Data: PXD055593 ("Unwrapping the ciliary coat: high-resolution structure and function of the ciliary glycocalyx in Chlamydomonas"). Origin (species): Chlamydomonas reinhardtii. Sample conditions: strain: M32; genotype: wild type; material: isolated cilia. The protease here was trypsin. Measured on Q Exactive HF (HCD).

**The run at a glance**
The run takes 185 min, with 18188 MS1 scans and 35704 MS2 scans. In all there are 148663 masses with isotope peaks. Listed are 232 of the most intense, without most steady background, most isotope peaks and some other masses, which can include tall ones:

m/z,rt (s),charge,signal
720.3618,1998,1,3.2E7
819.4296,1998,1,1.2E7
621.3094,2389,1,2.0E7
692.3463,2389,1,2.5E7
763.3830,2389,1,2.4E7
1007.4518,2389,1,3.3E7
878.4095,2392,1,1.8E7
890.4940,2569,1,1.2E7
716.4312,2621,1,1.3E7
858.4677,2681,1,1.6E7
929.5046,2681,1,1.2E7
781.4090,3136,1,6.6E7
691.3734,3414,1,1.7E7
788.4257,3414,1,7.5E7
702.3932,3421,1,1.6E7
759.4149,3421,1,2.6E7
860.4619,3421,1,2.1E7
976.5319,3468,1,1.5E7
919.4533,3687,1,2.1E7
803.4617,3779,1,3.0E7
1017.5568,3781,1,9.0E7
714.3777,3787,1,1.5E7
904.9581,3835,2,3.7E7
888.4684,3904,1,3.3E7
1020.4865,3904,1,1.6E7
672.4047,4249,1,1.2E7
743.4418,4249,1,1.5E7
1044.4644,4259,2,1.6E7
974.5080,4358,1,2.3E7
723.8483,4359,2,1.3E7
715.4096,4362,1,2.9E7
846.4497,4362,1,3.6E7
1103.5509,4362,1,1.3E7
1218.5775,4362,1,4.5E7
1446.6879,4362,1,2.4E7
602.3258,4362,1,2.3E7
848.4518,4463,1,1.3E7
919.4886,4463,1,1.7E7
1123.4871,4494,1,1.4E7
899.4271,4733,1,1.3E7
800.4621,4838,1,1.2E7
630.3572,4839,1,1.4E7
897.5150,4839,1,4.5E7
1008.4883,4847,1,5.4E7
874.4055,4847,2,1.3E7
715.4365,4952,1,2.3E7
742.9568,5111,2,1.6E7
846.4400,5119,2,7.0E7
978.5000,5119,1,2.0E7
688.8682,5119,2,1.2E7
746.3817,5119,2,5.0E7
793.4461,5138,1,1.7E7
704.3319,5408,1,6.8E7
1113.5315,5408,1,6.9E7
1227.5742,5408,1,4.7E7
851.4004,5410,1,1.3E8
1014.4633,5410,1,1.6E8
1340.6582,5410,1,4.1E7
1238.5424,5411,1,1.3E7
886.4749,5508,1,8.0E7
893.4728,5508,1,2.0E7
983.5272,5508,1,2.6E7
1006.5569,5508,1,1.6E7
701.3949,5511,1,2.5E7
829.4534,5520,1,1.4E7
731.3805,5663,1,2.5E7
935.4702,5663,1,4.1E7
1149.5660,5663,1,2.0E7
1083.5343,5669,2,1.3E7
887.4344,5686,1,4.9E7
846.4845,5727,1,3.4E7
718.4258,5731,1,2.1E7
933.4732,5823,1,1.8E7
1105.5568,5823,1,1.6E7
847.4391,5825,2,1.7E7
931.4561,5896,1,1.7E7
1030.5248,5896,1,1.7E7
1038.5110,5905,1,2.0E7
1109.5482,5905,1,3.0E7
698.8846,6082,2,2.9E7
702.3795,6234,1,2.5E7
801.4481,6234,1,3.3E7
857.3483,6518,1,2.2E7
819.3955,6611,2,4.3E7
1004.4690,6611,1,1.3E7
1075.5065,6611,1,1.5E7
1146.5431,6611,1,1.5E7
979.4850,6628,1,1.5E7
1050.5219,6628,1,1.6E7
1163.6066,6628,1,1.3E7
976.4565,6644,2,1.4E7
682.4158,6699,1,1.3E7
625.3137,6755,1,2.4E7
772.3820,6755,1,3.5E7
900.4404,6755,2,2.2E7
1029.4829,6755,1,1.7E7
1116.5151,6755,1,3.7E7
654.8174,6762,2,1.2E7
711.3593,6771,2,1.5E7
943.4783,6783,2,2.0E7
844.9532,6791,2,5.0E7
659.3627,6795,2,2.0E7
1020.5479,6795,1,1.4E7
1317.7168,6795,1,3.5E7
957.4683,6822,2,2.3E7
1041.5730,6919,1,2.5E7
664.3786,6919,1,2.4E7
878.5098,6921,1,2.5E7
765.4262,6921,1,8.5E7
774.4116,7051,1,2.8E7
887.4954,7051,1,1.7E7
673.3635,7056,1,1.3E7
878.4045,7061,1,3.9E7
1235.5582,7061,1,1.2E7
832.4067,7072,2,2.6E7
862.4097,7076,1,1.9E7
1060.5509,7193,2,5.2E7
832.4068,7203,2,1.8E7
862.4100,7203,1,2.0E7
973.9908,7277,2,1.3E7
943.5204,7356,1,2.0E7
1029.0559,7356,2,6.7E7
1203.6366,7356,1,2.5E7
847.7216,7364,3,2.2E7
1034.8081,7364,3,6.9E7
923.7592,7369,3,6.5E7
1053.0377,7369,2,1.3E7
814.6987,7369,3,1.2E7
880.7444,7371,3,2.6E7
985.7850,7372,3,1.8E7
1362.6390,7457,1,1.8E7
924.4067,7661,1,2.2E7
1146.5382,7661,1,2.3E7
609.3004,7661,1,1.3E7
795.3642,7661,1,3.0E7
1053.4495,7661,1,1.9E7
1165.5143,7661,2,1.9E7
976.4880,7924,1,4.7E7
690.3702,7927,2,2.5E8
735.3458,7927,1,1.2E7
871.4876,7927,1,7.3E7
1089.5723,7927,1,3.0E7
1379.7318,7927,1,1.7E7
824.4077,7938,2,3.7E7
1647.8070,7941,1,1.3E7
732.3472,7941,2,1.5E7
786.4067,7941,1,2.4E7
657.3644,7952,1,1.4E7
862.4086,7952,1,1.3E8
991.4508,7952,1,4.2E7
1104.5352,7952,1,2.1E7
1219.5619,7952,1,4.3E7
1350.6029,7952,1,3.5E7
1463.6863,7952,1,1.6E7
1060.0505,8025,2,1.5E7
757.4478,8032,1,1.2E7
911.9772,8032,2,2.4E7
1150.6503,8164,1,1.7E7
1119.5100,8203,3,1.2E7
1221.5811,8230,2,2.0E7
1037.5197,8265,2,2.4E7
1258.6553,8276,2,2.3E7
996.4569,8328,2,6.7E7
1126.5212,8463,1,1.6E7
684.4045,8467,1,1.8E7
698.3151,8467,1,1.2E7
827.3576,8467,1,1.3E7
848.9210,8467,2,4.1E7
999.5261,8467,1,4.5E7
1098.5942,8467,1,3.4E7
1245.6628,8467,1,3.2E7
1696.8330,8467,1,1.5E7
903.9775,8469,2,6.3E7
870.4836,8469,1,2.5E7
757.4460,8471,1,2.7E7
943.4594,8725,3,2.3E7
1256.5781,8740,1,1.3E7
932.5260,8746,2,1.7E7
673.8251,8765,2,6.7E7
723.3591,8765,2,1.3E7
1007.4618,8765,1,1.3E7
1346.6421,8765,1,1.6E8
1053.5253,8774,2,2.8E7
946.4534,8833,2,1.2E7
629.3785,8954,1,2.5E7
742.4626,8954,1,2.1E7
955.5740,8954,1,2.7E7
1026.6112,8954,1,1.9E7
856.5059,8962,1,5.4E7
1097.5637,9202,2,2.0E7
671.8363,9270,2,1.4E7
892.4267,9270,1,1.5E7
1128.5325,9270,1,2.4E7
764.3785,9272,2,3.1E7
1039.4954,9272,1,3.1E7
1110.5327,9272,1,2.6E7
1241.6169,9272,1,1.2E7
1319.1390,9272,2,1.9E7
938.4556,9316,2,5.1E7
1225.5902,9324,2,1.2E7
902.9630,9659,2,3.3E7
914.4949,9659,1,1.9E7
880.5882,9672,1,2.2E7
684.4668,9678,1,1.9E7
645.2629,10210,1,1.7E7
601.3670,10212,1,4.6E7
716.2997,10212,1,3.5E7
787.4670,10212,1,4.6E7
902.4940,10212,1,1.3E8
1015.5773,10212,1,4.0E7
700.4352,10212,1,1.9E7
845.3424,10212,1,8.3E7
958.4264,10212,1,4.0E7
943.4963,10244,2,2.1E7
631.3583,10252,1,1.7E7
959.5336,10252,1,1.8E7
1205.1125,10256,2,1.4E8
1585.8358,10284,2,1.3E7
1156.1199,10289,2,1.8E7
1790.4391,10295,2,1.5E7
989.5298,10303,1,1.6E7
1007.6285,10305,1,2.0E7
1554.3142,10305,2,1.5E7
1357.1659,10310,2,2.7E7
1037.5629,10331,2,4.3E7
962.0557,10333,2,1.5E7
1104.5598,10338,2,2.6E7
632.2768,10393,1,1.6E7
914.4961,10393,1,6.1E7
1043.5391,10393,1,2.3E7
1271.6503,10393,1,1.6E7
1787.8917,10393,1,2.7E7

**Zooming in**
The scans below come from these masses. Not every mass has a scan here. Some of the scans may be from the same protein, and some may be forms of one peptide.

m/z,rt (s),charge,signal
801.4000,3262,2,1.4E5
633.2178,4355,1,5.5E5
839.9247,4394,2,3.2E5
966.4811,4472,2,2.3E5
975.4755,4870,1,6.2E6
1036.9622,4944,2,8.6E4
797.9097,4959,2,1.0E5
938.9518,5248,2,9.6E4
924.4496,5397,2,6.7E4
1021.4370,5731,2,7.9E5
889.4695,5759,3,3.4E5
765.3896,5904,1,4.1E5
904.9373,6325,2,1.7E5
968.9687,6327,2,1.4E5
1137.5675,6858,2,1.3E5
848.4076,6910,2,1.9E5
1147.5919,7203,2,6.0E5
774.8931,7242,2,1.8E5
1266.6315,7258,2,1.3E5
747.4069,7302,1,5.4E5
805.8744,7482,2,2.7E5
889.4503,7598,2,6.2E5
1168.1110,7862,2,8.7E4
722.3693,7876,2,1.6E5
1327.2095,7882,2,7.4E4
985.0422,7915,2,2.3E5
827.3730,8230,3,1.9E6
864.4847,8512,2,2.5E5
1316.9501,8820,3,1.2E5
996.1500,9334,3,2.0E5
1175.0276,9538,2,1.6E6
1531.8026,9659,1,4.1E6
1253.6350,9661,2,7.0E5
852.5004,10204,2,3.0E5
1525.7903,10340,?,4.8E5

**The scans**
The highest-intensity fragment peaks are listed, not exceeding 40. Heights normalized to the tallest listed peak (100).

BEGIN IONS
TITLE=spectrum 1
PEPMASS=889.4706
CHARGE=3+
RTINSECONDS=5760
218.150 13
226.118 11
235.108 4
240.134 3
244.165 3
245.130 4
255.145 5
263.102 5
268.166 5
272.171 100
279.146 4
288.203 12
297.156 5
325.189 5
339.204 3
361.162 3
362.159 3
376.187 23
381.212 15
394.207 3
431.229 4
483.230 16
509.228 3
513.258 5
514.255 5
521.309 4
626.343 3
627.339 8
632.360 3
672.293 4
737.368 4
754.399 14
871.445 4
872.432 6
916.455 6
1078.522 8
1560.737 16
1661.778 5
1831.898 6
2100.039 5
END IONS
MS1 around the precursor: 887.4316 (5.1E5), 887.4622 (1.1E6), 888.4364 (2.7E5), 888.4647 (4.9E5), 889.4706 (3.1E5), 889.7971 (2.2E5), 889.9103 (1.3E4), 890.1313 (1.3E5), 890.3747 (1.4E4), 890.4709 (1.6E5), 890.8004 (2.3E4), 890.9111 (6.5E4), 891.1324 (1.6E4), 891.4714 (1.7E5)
Explained peaks: 226.118 (int(PQ)) | 240.134 (int(APA)) | 255.145 (y2-NH3) | 268.166 (int(PAV)) | 272.171 (y2) | 279.146 (b3-H2O) | 297.156 (b3) | 325.189 (int(PAVG)) | 394.207 (b4) | 483.230 (int(DPNR)) | 737.368 (y6-NH3) | 754.399 (y6) | 916.455 (y19^2) | 1831.898 (y19)
Candidate sequences:
1. APQPAVGLTPPSSAPAAAAAADPNRDPR	low
Protein: Uncharacterized protein (CHLRE_16g679700v5, A0A2K3CV68), if the peptide is right

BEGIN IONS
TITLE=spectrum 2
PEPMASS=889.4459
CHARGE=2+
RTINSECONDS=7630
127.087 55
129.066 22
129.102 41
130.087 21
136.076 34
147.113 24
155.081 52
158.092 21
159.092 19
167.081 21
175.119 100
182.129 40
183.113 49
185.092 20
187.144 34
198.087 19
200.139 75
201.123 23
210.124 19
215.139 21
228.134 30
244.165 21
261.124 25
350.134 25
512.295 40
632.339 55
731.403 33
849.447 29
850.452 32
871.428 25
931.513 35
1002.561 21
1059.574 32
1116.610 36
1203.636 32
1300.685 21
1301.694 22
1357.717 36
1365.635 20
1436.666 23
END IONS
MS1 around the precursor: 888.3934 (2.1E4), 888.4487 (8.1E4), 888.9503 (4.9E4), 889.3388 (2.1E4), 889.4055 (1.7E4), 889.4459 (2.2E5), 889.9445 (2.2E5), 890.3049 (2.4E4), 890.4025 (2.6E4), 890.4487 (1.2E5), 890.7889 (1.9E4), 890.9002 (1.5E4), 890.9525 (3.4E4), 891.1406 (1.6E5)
Explained peaks: 158.092 (y1-NH3) | 175.119 (y1) | 350.134 (b3) | 632.339 (y6) | 731.403 (y7) | 931.513 (y9) | 1002.561 (y10) | 1059.574 (y11) | 1116.610 (y12) | 1203.636 (y13) | 1300.685 (y14) | 1301.694 (y14+i) | 1357.717 (y15)
Candidate sequences:
1. SDFAGPSGGASLVGELASR	very high
Protein: Uncharacterized protein (CHLRE_03g156700v5, A0A2K3DW27)

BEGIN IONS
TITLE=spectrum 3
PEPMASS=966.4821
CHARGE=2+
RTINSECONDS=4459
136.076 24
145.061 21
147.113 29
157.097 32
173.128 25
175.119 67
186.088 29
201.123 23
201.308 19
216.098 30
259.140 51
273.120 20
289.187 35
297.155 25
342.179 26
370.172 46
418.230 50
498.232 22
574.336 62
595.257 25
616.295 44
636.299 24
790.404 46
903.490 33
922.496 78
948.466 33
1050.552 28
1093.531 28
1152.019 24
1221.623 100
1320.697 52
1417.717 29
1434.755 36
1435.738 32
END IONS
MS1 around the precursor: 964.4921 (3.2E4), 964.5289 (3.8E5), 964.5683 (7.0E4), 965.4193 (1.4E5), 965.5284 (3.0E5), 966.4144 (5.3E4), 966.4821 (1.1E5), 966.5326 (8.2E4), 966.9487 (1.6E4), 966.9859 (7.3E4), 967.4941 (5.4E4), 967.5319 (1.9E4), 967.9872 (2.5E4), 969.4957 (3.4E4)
Explained peaks: 145.061 (int(SG)) | 147.113 (y1) | 157.097 (a2) | 186.088 (int(GQ)) | 273.120 (int(SGQ)) | 342.179 (a4) | 370.172 (b4) | 418.230 (y4) | 498.232 (b5) | 574.336 (y5) | 790.404 (y7) | 903.490 (y8) | 1050.552 (y9) | 1221.623 (y11) | 1320.697 (y12) | 1417.717 (y13-NH3)
Candidate sequences:
1. PSGQQNVGNFITDRPSSK	low
2. PSGQQNVGNFITDKPSSR	low

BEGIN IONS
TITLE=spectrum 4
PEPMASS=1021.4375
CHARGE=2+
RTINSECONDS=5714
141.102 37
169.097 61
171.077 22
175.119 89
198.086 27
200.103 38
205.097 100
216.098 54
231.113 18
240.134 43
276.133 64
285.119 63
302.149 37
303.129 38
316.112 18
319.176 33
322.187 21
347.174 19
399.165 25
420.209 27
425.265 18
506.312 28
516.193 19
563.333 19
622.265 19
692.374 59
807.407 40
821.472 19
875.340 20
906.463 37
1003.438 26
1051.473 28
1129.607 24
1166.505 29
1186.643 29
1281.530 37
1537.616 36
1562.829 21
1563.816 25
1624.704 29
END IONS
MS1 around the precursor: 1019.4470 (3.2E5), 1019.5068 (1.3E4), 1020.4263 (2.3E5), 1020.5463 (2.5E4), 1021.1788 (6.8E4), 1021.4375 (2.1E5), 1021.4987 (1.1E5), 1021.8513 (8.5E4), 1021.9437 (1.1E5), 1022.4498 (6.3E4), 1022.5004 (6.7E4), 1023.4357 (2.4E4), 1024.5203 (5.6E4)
Explained peaks: 175.119 (y1) | 198.086 (int(ASG-H2O)) | 200.103 (int(AQ)) | 205.097 (b2) | 216.098 (int(ASG)) | 276.133 (b3) | 319.176 (a4) | 322.187 (y2) | 347.174 (b4) | 563.333 (y4) | 692.374 (y5) | 807.407 (y6) | 1051.473 (y8) | 1166.505 (y9) | 1281.530 (y10) | 1537.616 (y13) | 1624.704 (y14)
Candidate sequences:
1. FGAAASGAQDDEDDEQLFR	very high
Protein: Uncharacterized protein (CHLRE_01g009850v5, A0A2K3E5B7)

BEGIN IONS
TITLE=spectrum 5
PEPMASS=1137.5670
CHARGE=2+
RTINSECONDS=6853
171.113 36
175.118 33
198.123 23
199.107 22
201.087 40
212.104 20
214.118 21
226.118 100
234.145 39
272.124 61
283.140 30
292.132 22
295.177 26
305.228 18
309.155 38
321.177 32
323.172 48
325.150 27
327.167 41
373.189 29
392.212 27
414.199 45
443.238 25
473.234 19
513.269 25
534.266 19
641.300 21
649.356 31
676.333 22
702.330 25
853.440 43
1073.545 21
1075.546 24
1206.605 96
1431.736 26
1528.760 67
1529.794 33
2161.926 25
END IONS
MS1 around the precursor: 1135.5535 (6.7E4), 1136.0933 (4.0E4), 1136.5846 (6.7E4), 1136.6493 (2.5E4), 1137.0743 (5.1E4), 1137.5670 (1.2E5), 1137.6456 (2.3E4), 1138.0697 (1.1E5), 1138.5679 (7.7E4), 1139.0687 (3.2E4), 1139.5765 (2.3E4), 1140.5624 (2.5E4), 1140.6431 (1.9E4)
Explained peaks: 171.113 (a2) | 199.107 (b2) | 212.104 (int(PGG)) | 226.118 (int(PGA)) | 234.145 (y2) | 283.140 (int(GAPG)) | 292.132 (int(GFS)) | 309.155 (b3-H2O) | 321.177 (y3) | 323.172 (int(PPGA)) | 327.167 (b3) | 373.189 (int(PQF)) | 392.212 (y4) | 641.300 (b7-H2O) | 649.356 (y7) | 853.440 (y9) | 1206.605 (y14) | 1431.736 (y17) | 1528.760 (y18)
Candidate sequences:
1. TPQFGGASPPGAPGGAAGFSGLASSK	high
Protein: Uncharacterized protein (CHLRE_01g009850v5, A0A2K3E5B7)

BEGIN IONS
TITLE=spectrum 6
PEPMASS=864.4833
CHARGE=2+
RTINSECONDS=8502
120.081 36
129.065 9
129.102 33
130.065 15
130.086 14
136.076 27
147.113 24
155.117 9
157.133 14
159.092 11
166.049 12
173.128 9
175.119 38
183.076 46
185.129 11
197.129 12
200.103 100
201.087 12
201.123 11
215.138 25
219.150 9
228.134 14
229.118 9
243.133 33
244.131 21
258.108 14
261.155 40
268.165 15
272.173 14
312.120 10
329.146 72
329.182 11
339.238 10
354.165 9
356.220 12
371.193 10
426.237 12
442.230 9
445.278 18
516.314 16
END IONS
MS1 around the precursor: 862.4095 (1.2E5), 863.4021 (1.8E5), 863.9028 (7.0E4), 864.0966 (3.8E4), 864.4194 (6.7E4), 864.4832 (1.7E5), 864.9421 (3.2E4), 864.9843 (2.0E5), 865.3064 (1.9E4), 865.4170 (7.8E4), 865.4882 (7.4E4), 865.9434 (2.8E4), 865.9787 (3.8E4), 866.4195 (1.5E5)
Explained peaks: 129.102 (y1-H2O) | 130.086 (y1-NH3) | 147.113 (y1) | 157.133 (int(AI-CO)) | 173.128 (int(SL-CO)) | 183.076 (b2-NH3) | 185.129 (int(AI)) | 197.129 (int(LT-H2O)) | 200.103 (b2) | 201.123 (int(SL)) | 215.138 (int(LT)) | 228.134 (int(VQ)) | 229.118 (int(EV)) | 243.133 (int(EL)) | 244.131 (y2-NH3) | 258.108 (int(QE)) | 261.155 (y2) | 312.120 (b3-NH3) | 329.146 (b3) | 329.182 (int(QSL)) | 356.220 (int(ELL)) | 371.193 (int(QEL)) | 442.230 (b4) | 445.278 (y4) | 516.314 (y5)
Candidate sequences:
1. AQELLEVQSLTAAINK	high
Protein: EF-hand domain-containing protein (CHLRE_12g505250v5, A8IJV3)

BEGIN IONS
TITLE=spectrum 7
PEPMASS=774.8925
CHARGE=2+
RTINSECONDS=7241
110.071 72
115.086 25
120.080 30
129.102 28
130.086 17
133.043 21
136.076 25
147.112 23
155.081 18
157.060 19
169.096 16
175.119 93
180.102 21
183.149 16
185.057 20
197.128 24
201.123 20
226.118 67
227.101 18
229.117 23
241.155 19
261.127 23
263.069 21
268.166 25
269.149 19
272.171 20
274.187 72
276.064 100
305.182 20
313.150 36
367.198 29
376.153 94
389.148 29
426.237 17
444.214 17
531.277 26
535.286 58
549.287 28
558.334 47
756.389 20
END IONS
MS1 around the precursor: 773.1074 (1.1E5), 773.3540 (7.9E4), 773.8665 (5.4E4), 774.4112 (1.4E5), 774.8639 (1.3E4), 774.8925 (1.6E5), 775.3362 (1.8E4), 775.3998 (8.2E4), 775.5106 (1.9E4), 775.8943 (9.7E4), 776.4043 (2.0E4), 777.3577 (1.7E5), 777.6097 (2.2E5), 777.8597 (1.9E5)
Explained peaks: 129.102 (y1-H2O) | 130.086 (y1-NH3) | 133.043 (a1) | 136.076 (immonium Y) | 147.112 (y1) | 226.118 (int(AGP)) | 268.166 (int(GPL)) | 276.064 (b2) | 367.198 (y3) | 389.148 (b3) | 535.286 (y5)
Candidate sequences:
1. C(+57.02)DLAGPLSSLPAGYK	low
Protein: Uncharacterized protein (CHLRE_09g406600v5, A8J7S1), if the peptide is right

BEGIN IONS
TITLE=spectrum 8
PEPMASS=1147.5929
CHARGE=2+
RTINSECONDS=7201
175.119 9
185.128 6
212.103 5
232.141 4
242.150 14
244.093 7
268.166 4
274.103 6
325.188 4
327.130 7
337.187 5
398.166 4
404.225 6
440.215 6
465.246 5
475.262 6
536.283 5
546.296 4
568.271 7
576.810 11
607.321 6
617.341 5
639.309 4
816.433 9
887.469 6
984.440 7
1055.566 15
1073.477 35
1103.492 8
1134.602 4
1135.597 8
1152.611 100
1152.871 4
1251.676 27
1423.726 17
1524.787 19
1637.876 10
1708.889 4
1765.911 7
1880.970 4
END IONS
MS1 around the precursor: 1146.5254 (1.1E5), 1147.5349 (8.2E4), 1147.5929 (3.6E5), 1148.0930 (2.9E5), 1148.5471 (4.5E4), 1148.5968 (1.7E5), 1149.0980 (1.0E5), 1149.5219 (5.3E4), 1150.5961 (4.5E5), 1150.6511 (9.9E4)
Explained peaks: 175.119 (y1) | 185.128 (b2) | 232.141 (y2) | 242.150 (b3) | 244.093 (int(N(+0.98)GA)) | 274.103 (int(TN(+0.98)G)) | 337.187 (int(PPAA)) | 404.225 (y4) | 465.246 (int(PPAAGA)) | 475.262 (y5) | 546.296 (y6) | 568.271 (b7-H2O) | 576.810 (y14^2) | 617.341 (y7) | 639.309 (b8-H2O) | 816.433 (y10) | 887.469 (y11) | 1055.566 (y13) | 1134.602 (y14-H2O) | 1135.597 (y14-NH3) | 1152.611 (y14) | 1251.676 (y15) | 1423.726 (y17) | 1524.787 (y18) | 1637.876 (y19) | 1708.889 (y20) | 1765.911 (y21)
Candidate sequences:
1. ALGATN(+0.98)GALTGDVPPAAGAAAAAATGR	high
Protein: a variant or close relative of Flagellar WD repeat-containing protein Pf20 (PF20, P93107)

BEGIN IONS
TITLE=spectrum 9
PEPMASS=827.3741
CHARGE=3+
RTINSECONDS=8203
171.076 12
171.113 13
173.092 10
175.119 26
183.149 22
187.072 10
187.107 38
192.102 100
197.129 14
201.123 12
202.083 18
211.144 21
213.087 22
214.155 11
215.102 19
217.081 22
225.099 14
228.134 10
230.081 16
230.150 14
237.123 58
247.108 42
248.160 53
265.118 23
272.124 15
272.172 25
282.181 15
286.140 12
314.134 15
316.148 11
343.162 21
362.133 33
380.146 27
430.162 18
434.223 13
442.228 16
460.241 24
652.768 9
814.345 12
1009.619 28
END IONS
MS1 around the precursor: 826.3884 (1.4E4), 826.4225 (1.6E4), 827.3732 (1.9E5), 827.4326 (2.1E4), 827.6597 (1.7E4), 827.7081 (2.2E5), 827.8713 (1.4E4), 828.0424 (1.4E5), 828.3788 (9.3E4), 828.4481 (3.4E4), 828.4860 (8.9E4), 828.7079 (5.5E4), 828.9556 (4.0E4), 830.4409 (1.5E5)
Explained peaks: none made
Candidate sequences: none found

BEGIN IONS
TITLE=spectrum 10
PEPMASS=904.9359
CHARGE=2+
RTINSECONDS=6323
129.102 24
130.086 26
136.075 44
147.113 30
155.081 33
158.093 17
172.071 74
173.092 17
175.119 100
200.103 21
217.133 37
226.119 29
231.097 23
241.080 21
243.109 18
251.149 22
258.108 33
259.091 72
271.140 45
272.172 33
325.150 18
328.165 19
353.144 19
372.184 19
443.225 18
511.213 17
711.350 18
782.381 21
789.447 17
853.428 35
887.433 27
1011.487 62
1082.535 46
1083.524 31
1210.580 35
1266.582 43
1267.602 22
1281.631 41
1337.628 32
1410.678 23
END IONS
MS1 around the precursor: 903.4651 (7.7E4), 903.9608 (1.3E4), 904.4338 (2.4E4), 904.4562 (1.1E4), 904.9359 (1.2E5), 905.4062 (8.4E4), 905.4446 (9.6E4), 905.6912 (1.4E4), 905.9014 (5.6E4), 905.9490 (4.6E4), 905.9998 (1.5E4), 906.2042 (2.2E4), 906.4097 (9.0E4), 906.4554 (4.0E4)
Explained peaks: 158.093 (y1-NH3) | 172.071 (b2) | 175.119 (y1) | 200.103 (int(AQ)) | 258.108 (int(QE)) | 271.140 (b3) | 511.213 (b5-NH3) | 711.350 (y7) | 782.381 (y8) | 853.428 (y9) | 1011.487 (y11) | 1082.535 (y12) | 1210.580 (y13) | 1281.631 (y14) | 1410.678 (y15)
Candidate sequences:
1. GNVQEAQASAAAAAGHAER	very high
Protein: Uncharacterized protein (CHLRE_11g467950v5, A0A2K3D829)

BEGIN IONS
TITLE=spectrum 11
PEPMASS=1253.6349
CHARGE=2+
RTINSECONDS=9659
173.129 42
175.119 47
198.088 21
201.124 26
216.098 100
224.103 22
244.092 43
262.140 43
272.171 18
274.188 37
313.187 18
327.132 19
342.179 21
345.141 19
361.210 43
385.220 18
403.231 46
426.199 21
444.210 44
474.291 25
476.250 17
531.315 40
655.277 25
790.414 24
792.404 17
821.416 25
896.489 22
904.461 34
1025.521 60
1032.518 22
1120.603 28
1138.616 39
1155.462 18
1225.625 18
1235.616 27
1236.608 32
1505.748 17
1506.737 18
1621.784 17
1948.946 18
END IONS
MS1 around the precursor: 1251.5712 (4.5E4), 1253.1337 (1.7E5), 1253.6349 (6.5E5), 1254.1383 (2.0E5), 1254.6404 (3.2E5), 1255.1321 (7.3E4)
Explained peaks: 173.129 (a2) | 201.124 (b2) | 262.140 (y2) | 342.179 (int(INN)) | 361.210 (y3) | 426.199 (b4-H2O) | 444.210 (b4) | 474.291 (y4) | 531.315 (y5) | 790.414 (y7) | 904.461 (y8) | 1032.518 (y9)
Candidate sequences:
1. SLQDNTNVFINNIQNMQGLVDK isolated at M+1	moderate
Protein: Intraflagellar transport particle protein IFT20 (IFT20, Q8LLV9), if the peptide is right

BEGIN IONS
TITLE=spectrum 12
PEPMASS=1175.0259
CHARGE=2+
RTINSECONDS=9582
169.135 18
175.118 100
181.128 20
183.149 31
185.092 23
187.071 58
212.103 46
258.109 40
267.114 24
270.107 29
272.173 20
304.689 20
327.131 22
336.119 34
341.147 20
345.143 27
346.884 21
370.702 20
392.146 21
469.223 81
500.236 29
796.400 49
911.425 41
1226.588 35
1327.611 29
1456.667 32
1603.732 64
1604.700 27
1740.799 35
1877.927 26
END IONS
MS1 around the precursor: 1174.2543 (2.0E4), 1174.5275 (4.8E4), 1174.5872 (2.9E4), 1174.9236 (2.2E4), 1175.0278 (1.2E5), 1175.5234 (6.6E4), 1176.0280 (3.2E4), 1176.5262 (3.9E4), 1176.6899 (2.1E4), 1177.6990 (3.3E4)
Explained peaks: 175.118 (y1) | 187.071 (int(DA)) | 336.119 (b3) | 469.223 (y3) | 796.400 (y6) | 911.425 (y7) | 1226.588 (y10) | 1327.611 (y11) | 1456.667 (y12) | 1603.732 (y13) | 1740.799 (y14)
Candidate sequences:
1. GYDATTHFETTVDDVLDMYR	very high
Protein: Guanosine nucleotide diphosphate dissociation inhibitor (CHLRE_09g388467v5, A8J146)

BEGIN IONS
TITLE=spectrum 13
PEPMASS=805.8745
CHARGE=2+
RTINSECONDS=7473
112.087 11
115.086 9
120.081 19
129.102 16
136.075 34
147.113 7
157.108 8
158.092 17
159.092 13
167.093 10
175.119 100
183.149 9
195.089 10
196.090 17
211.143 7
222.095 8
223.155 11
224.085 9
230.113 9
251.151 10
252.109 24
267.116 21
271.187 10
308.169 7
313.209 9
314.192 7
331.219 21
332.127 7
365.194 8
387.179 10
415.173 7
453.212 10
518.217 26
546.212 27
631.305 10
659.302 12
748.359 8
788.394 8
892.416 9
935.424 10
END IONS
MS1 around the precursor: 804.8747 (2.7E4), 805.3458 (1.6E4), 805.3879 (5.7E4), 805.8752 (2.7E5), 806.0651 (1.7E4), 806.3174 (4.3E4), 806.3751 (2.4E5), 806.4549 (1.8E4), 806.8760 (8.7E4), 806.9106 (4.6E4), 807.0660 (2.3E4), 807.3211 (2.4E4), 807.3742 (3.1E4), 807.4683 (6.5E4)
Explained peaks: none made
Candidate sequences: not identified

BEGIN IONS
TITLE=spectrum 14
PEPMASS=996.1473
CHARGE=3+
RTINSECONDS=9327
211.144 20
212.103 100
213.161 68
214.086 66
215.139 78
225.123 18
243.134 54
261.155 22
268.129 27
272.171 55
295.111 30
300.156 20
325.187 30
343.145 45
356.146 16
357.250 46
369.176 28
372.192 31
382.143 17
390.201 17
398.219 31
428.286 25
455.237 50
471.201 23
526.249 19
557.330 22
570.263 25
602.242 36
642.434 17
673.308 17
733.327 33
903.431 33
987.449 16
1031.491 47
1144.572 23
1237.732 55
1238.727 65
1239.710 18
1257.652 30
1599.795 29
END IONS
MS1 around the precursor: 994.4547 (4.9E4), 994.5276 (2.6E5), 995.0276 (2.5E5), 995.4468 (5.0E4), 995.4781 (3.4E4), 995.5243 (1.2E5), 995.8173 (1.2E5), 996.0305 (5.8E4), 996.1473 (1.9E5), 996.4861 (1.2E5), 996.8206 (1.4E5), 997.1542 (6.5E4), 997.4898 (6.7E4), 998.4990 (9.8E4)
Explained peaks: 213.161 (b2) | 261.155 (y3) | 300.156 (int(IAD)) | 343.145 (int(NMP)) | 398.219 (y4) | 455.237 (y5) | 471.201 (int(PGMAN)) | 570.263 (y6) | 602.242 (int(PGMANM)) | 733.327 (y7) | 903.431 (y9) | 1031.491 (y11) | 1144.572 (y12) | 1257.652 (y13) | 1599.795 (y16)
Candidate sequences:
1. VIADPTSTPGMANMPNMLLGAAVYDGHGGK isolated at M+1	low
2. VIADPTSTPGMAN(+0.98)MPNMLLGAAVYDGHGGK	very low
Protein: PPM-type phosphatase domain-containing protein (CHLRE_08g358616v5, A0A2K3DGC8)

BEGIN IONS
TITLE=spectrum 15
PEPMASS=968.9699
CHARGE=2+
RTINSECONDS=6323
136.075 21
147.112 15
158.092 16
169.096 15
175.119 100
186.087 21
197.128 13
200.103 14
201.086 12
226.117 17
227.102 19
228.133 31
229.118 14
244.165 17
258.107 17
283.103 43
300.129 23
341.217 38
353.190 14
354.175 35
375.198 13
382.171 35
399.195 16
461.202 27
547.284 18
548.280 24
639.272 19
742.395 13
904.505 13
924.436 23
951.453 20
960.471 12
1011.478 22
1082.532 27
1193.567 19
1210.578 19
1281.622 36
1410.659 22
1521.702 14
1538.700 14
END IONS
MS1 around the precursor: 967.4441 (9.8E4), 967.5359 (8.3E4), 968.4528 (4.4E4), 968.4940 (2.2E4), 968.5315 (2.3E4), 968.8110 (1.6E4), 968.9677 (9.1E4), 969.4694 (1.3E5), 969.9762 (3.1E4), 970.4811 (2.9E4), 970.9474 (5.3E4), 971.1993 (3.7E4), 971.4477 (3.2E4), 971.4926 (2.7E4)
Compared with scan 10, the neutral mass is about 128.07 Da heavier. Recurring here: scan 10's y1, y11, y12, y13, y14 and y15.
Explained peaks: 158.092 (a2) | 175.119 (y1) | 186.087 (b2) | 200.103 (int(AQ)) | 201.086 (int(EA)) | 228.133 (int(VQ)) | 258.107 (int(QE)) | 283.103 (b3-NH3) | 300.129 (b3) | 375.198 (y3) | 382.171 (b4-NH3) | 399.195 (b4) | 639.272 (b6-NH3) | 1011.478 (y11) | 1082.532 (y12) | 1193.567 (y13-NH3) | 1210.578 (y13) | 1281.622 (y14) | 1410.659 (y15) | 1521.702 (y16-NH3)
Candidate sequences:
1. QGNVQEAQASAAAAAGHAER	very high
Protein: Uncharacterized protein (CHLRE_11g467950v5, A0A2K3D829)

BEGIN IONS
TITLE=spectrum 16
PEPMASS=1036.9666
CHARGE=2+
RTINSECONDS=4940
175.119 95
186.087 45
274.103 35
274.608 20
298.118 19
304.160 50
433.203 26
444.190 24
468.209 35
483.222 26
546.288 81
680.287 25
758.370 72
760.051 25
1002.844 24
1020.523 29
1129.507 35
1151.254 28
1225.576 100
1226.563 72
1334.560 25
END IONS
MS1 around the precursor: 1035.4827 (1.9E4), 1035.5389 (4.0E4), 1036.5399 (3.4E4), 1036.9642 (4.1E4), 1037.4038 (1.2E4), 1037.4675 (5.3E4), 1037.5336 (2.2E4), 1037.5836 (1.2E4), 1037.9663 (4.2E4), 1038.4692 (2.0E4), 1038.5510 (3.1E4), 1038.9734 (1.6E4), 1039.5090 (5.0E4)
Explained peaks: 175.119 (y1) | 186.087 (int(AGG)) | 274.103 (b3) | 304.160 (y2) | 433.203 (y3) | 468.209 (int(PPSGE)) | 546.288 (y4) | 758.370 (y6) | 1129.507 (b13) | 1225.576 (y11)
Candidate sequences:
1. DASFAGGAGNPPSGEPDIEER	high
Protein: Uncharacterized protein (CHLRE_03g156700v5, A0A2K3DW27)

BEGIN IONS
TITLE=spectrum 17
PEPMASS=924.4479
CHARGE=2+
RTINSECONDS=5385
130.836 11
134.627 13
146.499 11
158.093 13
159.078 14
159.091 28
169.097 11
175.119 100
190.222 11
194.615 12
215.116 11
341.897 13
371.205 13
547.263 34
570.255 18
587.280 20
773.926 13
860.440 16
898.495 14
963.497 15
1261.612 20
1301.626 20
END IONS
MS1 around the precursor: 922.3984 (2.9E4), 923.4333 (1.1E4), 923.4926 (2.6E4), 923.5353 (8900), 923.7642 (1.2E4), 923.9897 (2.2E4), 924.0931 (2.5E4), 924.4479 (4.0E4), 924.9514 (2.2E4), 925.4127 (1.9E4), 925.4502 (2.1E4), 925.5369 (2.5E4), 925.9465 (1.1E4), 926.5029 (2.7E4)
Explained peaks: 158.093 (y1-NH3) | 159.091 (immonium W) | 175.119 (y1) | 371.205 (b3) | 547.263 (y4) | 570.255 (b5-NH3) | 587.280 (b5) | 1261.612 (y12) | 1301.626 (b13)
Candidate sequences:
1. RVDTDAVVVSSGDWADR	high
Protein: EF-hand domain-containing protein (CHLRE_01g040850v5, A0A2K3E7D7)

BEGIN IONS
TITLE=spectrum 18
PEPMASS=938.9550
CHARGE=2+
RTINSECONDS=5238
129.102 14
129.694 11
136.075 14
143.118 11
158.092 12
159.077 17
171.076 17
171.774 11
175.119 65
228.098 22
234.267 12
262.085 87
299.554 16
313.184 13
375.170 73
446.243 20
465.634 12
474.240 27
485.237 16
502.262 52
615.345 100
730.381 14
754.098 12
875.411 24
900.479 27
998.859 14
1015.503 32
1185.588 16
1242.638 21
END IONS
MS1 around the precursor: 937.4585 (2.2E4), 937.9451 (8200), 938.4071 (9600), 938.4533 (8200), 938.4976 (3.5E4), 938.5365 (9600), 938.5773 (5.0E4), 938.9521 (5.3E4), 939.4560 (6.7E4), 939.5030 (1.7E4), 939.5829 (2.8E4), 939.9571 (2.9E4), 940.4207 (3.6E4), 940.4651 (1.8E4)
Explained peaks: 158.092 (y1-NH3) | 159.077 (int(TG)) | 171.076 (b2-H2O) | 175.119 (y1) | 228.098 (b3-H2O) | 485.237 (y4-NH3) | 502.262 (y4) | 615.345 (y5) | 900.479 (y8) | 1015.503 (y9) | 1242.638 (y12)
Candidate sequences:
1. STGSGTGSGAVDVADLPTER	high
Protein: Protein kinase domain-containing protein (CHLRE_14g626466v5, A0A2K3CYC2)

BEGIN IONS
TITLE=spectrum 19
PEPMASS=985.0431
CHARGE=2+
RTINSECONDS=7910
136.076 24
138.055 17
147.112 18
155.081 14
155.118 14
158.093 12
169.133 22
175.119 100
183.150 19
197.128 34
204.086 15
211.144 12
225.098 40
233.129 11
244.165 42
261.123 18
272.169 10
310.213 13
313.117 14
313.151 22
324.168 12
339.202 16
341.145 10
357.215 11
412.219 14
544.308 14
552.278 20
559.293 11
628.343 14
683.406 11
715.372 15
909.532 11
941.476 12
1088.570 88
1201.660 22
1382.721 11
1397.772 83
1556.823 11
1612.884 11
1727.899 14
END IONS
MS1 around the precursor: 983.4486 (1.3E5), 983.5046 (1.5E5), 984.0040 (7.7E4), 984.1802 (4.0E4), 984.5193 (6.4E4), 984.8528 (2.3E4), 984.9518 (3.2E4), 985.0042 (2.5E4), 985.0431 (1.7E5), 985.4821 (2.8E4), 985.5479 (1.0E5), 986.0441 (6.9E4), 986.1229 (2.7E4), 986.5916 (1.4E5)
Explained peaks: 136.076 (immonium Y) | 158.093 (y1-NH3) | 169.133 (int(PV-CO)) | 175.119 (y1) | 183.150 (int(LP-CO)) | 197.128 (int(PV)) | 211.144 (int(LP)) | 233.129 (int(PY-CO)) | 261.123 (int(PY)) | 310.213 (int(PVL)) | 313.151 (int(GSAP)) | 339.202 (b3-H2O) | 357.215 (b3) | 628.343 (y5) | 715.372 (y6) | 1088.570 (y9) | 1201.660 (y10) | 1397.772 (y12) | 1612.884 (y15) | 1727.899 (y16)
Candidate sequences:
1. KLDGSAPVLPYISPLQDR	high
Protein: EF-hand domain-containing protein (CHLRE_12g505250v5, A8IJV3)

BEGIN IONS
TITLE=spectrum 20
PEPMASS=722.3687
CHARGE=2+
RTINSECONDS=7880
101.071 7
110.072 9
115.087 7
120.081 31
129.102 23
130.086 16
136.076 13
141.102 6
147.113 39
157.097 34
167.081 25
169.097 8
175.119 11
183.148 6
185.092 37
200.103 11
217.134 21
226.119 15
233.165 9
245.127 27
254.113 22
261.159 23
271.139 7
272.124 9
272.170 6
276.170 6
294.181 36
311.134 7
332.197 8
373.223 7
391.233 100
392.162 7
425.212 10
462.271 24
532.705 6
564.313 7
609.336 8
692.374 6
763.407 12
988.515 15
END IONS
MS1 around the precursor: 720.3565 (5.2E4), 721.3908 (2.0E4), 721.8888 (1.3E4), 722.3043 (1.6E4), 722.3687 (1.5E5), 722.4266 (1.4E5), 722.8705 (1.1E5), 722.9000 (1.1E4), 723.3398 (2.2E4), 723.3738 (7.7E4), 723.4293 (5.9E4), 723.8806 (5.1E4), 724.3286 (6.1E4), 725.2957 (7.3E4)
Explained peaks: 101.071 (immonium Q) | 120.081 (immonium F) | 129.102 (y1-H2O) | 130.086 (y1-NH3) | 147.113 (y1) | 157.097 (a2) | 167.081 (b2-H2O) | 185.092 (b2) | 254.113 (int(SPS-H2O)) | 271.139 (int(AQA)) | 272.124 (int(SPS)) | 276.170 (y2-H2O) | 294.181 (y2) | 425.212 (int(PQAQ)) | 564.313 (y5) | 692.374 (y6) | 763.407 (y7) | 988.515 (y9)
Candidate sequences:
1. PSPSSPQAQAQAFK	high
2. PSSPSPQAQAQAFK	very low
Protein: EF-hand domain-containing protein (CHLRE_12g505250v5, A8IJV3)

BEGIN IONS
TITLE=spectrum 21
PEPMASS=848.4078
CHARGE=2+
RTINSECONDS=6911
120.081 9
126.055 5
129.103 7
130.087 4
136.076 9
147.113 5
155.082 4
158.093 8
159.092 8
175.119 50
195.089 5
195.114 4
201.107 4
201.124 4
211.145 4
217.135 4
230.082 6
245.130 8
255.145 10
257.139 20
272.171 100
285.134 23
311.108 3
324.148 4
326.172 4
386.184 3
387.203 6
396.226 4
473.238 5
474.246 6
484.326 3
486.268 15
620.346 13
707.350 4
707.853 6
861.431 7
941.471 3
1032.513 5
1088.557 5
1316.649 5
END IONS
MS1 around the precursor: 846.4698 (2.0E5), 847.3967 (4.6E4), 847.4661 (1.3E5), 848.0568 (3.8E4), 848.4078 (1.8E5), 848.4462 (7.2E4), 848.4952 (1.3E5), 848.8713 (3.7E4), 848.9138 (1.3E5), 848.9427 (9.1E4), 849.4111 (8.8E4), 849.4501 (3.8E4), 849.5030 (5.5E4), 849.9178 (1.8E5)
Explained peaks: 120.081 (immonium F) | 158.093 (a3) | 175.119 (y1) | 387.203 (y3) | 486.268 (y4) | 707.350 (y13^2) | 707.853 (y13^2+i) | 941.471 (y9) | 1088.557 (y10) | 1316.649 (y12)
Candidate sequences:
1. GGAPPPMFSGPVDVPDR	high
Protein: Uncharacterized protein (CHLRE_01g009850v5, A0A2K3E5B7)

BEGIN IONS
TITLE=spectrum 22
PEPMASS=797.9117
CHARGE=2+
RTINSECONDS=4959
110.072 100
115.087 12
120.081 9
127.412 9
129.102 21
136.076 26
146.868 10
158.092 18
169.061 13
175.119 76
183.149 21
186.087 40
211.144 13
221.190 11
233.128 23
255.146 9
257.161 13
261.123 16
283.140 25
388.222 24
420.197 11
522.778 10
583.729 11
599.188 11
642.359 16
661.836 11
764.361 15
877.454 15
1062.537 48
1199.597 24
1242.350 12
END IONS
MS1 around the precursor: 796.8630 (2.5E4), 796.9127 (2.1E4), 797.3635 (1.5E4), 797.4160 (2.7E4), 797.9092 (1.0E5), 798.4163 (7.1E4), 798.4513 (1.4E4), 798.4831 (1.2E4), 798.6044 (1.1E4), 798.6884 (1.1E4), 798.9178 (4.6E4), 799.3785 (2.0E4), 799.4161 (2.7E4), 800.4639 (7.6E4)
Explained peaks: 110.072 (immonium H) | 158.092 (a2) | 169.061 (b2-NH3) | 175.119 (y1) | 183.149 (int(PL-CO)) | 186.087 (b2) | 211.144 (int(PL)) | 255.146 (a3) | 257.161 (y2-NH3) | 283.140 (b3) | 877.454 (y8) | 1062.537 (y10) | 1199.597 (y11)
Candidate sequences:
1. ANPLHNALMNSSAVR	very high
Protein: Uncharacterized protein (CHLRE_06g275250v5, A0A2K3DNL9)

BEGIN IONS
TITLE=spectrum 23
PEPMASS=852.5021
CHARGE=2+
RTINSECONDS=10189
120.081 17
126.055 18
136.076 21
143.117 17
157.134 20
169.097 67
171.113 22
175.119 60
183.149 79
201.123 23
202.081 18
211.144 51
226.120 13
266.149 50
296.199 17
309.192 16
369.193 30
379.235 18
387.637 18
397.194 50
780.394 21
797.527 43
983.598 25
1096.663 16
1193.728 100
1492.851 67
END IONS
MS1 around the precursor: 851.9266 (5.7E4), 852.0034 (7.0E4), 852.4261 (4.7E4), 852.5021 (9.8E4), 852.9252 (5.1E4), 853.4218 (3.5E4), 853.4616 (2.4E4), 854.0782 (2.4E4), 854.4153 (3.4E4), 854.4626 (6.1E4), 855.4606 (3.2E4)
Explained peaks: 143.117 (int(LG-CO)) | 169.097 (int(PA)) | 171.113 (int(LG)) | 175.119 (y1) | 183.149 (a2) | 201.123 (int(VT)) | 211.144 (b2) | 266.149 (int(PPA)) | 379.235 (b4) | 797.527 (y7) | 983.598 (y9) | 1096.663 (y10) | 1193.728 (y11) | 1492.851 (y14)
Candidate sequences:
1. LPPAMPLGEPVTLLVR isolated at M+1	high
Protein: VIT domain-containing protein (CHLRE_06g297800v5, A0A2K3DQQ3)

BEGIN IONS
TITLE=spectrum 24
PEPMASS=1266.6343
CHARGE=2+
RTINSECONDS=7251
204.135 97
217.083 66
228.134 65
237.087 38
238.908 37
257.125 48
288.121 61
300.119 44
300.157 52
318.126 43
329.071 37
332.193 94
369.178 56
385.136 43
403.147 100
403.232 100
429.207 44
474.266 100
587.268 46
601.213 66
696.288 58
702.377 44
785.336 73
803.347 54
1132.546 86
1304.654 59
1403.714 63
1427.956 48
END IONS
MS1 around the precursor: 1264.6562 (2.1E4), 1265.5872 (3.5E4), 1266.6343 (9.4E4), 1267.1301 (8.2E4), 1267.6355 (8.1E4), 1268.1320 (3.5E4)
Explained peaks: 204.135 (y2) | 217.083 (b2) | 228.134 (int(VQ)) | 257.125 (int(AGQ)) | 288.121 (int(ETG)) | 300.119 (b3-H2O) | 300.157 (int(DLA)) | 318.126 (b3) | 332.193 (y4) | 403.147 (int(TGED)) | 403.232 (y5) | 474.266 (y6) | 601.213 (b6-H2O) | 702.377 (y8) | 785.336 (b8-H2O) | 803.347 (b8) | 1132.546 (y13) | 1304.654 (y15) | 1403.714 (y16)
Candidate sequences:
1. SETGEDLAVVQVTAGQASSEVAAGAGK	high
Protein: SAP domain-containing protein (CHLRE_09g394065v5, A8J0A0)

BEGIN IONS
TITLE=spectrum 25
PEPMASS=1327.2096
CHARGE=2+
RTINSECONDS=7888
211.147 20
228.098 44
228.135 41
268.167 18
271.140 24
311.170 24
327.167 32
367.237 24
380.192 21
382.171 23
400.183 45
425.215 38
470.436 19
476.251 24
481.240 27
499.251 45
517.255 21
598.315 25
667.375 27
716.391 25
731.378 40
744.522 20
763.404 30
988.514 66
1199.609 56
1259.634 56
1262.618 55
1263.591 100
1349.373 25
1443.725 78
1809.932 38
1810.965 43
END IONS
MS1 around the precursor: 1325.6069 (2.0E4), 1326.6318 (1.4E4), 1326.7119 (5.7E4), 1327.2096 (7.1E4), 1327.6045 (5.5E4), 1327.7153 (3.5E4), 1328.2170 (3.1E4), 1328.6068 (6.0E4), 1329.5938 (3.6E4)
Explained peaks: 271.140 (int(AQA)) | 400.183 (b5-H2O) | 476.251 (y4-NH3) | 499.251 (b6-H2O) | 517.255 (b6) | 598.315 (b7-H2O) | 763.404 (y7) | 988.514 (y9) | 1259.634 (y12) | 1443.725 (y14) | 1809.932 (y18)
Candidate sequences:
1. TASGTVVQVPLGVPSPSSPQAQAQAFK isolated at M+1	low
Protein: EF-hand domain-containing protein (CHLRE_12g505250v5, A8IJV3), if the peptide is right

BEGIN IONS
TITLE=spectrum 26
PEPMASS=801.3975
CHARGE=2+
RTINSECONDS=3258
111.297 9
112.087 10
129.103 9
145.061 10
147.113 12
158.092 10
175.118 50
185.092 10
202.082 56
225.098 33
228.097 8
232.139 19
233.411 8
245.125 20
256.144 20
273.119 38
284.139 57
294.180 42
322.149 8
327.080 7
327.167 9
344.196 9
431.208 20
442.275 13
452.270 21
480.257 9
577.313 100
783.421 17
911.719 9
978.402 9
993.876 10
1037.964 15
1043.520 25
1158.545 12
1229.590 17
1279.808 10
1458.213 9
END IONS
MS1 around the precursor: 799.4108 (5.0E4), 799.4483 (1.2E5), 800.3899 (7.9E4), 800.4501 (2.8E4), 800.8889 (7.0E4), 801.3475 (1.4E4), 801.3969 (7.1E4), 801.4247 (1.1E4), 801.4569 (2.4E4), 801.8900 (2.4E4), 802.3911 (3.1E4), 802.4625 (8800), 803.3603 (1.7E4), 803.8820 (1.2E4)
Explained peaks: 112.087 (immonium R-NH3) | 145.061 (b2) | 158.092 (y1-NH3) | 175.118 (y1) | 202.082 (b3) | 232.139 (y2) | 245.125 (a4) | 273.119 (b4) | 442.275 (y4) | 1043.520 (y13) | 1158.545 (y14) | 1229.590 (y15)
Candidate sequences:
1. SGGAVAN(+0.98)GGGGGGTASPLGR isolated at M+1	high
Protein: Uncharacterized protein (CHLRE_11g467950v5, A0A2K3D829)

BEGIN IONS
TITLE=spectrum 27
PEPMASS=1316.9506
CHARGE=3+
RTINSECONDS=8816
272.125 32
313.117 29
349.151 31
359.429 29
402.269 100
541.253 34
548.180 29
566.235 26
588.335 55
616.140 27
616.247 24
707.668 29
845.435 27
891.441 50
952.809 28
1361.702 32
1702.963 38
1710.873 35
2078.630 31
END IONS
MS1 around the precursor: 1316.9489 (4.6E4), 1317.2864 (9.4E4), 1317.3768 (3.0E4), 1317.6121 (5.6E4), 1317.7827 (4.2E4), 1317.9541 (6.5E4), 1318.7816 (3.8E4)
Explained peaks: 272.125 (int(N(+0.98)GV)) | 349.151 (int(SFN)) | 402.269 (y4) | 588.335 (y6) | 891.441 (y9) | 1361.702 (y14)
Candidate sequences:
1. AGLC(+57.02)TQTYYGHQNSC(+57.02)N(+0.98)GVSFNILGTQLASTDADGVVK isolated at M+1	very low
2. AGLC(+57.02)TQTYYGHQNSC(+57.02)NGVSFNILGTQLASTDADGVVK isolated at M+2	very low
3. AGLC(+57.02)TQTYYGHQNSC(+57.02)NGVSFN(+0.98)ILGTQLASTDADGVVK isolated at M+1	very low
4. AGLC(+57.02)TQTYYGHQN(+0.98)SC(+57.02)NGVSFNILGTQLASTDADGVVK isolated at M+1	very low
Protein: Flagellar WD repeat-containing protein Pf20 (PF20, P93107), if the peptide is right

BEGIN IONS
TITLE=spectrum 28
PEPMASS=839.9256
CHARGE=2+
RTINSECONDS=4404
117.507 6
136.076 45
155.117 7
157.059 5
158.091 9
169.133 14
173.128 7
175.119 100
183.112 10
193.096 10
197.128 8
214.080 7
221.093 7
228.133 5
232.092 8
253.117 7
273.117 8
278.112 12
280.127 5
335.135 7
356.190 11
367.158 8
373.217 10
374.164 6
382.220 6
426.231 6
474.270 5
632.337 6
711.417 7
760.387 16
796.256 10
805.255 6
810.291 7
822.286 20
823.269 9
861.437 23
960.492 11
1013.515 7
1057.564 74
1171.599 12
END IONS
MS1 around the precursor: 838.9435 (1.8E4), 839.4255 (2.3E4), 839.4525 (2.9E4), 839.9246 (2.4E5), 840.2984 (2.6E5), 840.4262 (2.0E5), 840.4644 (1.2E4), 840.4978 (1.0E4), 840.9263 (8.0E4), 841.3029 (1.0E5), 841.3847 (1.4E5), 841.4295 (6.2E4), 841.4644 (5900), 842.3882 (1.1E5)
Explained peaks: 136.076 (immonium Y) | 158.091 (y1-NH3) | 169.133 (int(PV-CO)) | 173.128 (a2) | 175.119 (y1) | 183.112 (b2-H2O) | 193.096 (int(GY-CO)) | 197.128 (int(PV)) | 214.080 (int(SSG-H2O)) | 221.093 (int(GY)) | 232.092 (int(SSG)) | 278.112 (int(YN)) | 335.135 (int(GYN)) | 356.190 (y3-NH3) | 373.217 (y3) | 426.231 (int(PVTGA)) | 474.270 (y4) | 632.337 (y6) | 760.387 (y8) | 861.437 (y9) | 960.492 (y10) | 1057.564 (y11) | 1171.599 (y12)
Candidate sequences:
1. LSSGYNPVTGAASTPTR	very high
Protein: PPM-type phosphatase domain-containing protein (CHLRE_08g358616v5, A0A2K3DGC8)

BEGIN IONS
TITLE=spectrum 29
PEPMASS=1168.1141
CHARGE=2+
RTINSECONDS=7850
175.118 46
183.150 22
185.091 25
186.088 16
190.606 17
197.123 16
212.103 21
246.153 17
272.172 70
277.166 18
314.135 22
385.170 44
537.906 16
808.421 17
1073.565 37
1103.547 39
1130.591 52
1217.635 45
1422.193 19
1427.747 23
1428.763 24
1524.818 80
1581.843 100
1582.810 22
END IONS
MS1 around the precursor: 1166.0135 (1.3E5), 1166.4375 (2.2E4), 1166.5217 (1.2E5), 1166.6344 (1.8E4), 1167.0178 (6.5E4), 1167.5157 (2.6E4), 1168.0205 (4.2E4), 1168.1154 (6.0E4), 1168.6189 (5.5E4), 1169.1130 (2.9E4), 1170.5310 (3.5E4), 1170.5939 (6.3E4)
Explained peaks: 175.118 (y1) | 185.091 (int(PS)) | 186.088 (b3) | 314.135 (int(PSE)) | 385.170 (int(APSE)) | 808.421 (y7) | 1073.565 (y10) | 1130.591 (y11) | 1217.635 (y12) | 1427.747 (y14) | 1524.818 (y15) | 1581.843 (y16)
Candidate sequences:
1. GGAAPSEALGPPISGPPASALQAYR	high
Protein: Uncharacterized protein (CHLRE_03g156700v5, A0A2K3DW27)

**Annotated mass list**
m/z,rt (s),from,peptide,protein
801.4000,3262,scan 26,SGGAVAN(+0.98)GGGGGGTASPLGR isolated at M+1,Uncharacterized protein (A0A2K3D829)
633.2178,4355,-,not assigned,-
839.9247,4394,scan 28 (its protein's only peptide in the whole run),LSSGYNPVTGAASTPTR,PPM-type phosphatase domain-containing protein (A0A2K3DGC8) (rests on one peptide)
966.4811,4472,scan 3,PSGQQNVGNFITDRPSSK (only a guess),-
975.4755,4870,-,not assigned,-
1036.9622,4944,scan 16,DASFAGGAGNPPSGEPDIEER,Uncharacterized protein (A0A2K3DW27)
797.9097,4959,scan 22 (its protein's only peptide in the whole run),ANPLHNALMNSSAVR,Uncharacterized protein (A0A2K3DNL9) (rests on one peptide)
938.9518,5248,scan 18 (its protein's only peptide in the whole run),STGSGTGSGAVDVADLPTER,Protein kinase domain-containing protein (A0A2K3CYC2) (rests on one peptide)
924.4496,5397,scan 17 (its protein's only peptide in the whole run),RVDTDAVVVSSGDWADR,EF-hand domain-containing protein (A0A2K3E7D7) (rests on one peptide)
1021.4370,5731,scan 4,FGAAASGAQDDEDDEQLFR,Uncharacterized protein (A0A2K3E5B7)
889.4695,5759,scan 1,APQPAVGLTPPSSAPAAAAAADPNRDPR (uncertain),"Uncharacterized protein (A0A2K3CV68), if the peptide is right"
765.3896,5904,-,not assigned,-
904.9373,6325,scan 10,GNVQEAQASAAAAAGHAER,Uncharacterized protein (A0A2K3D829)
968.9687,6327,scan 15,QGNVQEAQASAAAAAGHAER,Uncharacterized protein (A0A2K3D829)
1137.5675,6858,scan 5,TPQFGGASPPGAPGGAAGFSGLASSK,Uncharacterized protein (A0A2K3E5B7)
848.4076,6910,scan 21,GGAPPPMFSGPVDVPDR,Uncharacterized protein (A0A2K3E5B7)
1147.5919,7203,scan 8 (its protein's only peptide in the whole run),ALGATN(+0.98)GALTGDVPPAAGAAAAAATGR,a variant or close relative of PF20 (rests on one peptide)
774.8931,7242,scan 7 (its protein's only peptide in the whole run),C(+57.02)DLAGPLSSLPAGYK (uncertain),"Uncharacterized protein (A8J7S1), if the peptide is right (rests on one peptide)"
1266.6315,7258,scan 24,SETGEDLAVVQVTAGQASSEVAAGAGK,SAP domain-containing protein (A8J0A0)
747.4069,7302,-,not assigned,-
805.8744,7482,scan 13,not assigned,-
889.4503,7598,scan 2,SDFAGPSGGASLVGELASR,Uncharacterized protein (A0A2K3DW27)
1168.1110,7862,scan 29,GGAAPSEALGPPISGPPASALQAYR,Uncharacterized protein (A0A2K3DW27)
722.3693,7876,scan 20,PSPSSPQAQAQAFK,EF-hand domain-containing protein (A8IJV3)
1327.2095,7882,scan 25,TASGTVVQVPLGVPSPSSPQAQAQAFK isolated at M+1 (uncertain),"EF-hand domain-containing protein (A8IJV3), if the peptide is right"
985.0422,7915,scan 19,KLDGSAPVLPYISPLQDR,EF-hand domain-containing protein (A8IJV3)
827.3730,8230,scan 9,not assigned,-
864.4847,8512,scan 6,AQELLEVQSLTAAINK,EF-hand domain-containing protein (A8IJV3)
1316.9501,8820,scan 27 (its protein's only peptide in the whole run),AGLC(+57.02)TQTYYGHQNSC(+57.02)N(+0.98)GVSFNILGTQLASTDADGVVK isolated at M+1 (only a guess),"PF20, if the peptide is right (rests on one peptide)"
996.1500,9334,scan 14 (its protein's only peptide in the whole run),VIADPTSTPGMANMPNMLLGAAVYDGHGGK isolated at M+1 (uncertain),PPM-type phosphatase domain-containing protein (A0A2K3DGC8) (rests on one peptide)
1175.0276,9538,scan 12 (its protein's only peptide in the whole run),GYDATTHFETTVDDVLDMYR,Guanosine nucleotide diphosphate dissociation inhibitor (A8J146) (rests on one peptide)
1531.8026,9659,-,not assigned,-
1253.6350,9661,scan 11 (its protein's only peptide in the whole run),SLQDNTNVFINNIQNMQGLVDK isolated at M+1 (uncertain),"IFT20, if the peptide is right (rests on one peptide)"
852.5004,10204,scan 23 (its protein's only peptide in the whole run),LPPAMPLGEPVTLLVR isolated at M+1,VIT domain-containing protein (A0A2K3DQQ3) (rests on one peptide)
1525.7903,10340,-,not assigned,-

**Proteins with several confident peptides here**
- Scans 2, 16 and 29: 3 peptides of Uncharacterized protein (CHLRE_03g156700v5, A0A2K3DW27). These scans cover residues 133-157, 382-402 and 1290-1308 of its 1755 residues.
- Scans 4, 5 and 21: 3 peptides of Uncharacterized protein (CHLRE_01g009850v5, A0A2K3E5B7). These scans cover residues 447-465, 812-828 and 1087-1112 of its 1216 residues.
- Scans 6, 19 and 20: 3 peptides of EF-hand domain-containing protein (CHLRE_12g505250v5, A8IJV3). These scans cover residues 8-25, 244-257 and 356-371 of its 459 residues. Scan 25 may belong here too.
- Scans 10, 15 and 26: 3 peptides of Uncharacterized protein (CHLRE_11g467950v5, A0A2K3D829). These scans cover residues 182-201 and 312-331 of its 737 residues.
- Scans 14 and 28: 2 peptides of PPM-type phosphatase domain-containing protein (CHLRE_08g358616v5, A0A2K3DGC8). These scans cover residues 345-361 and 504-533 of its 776 residues.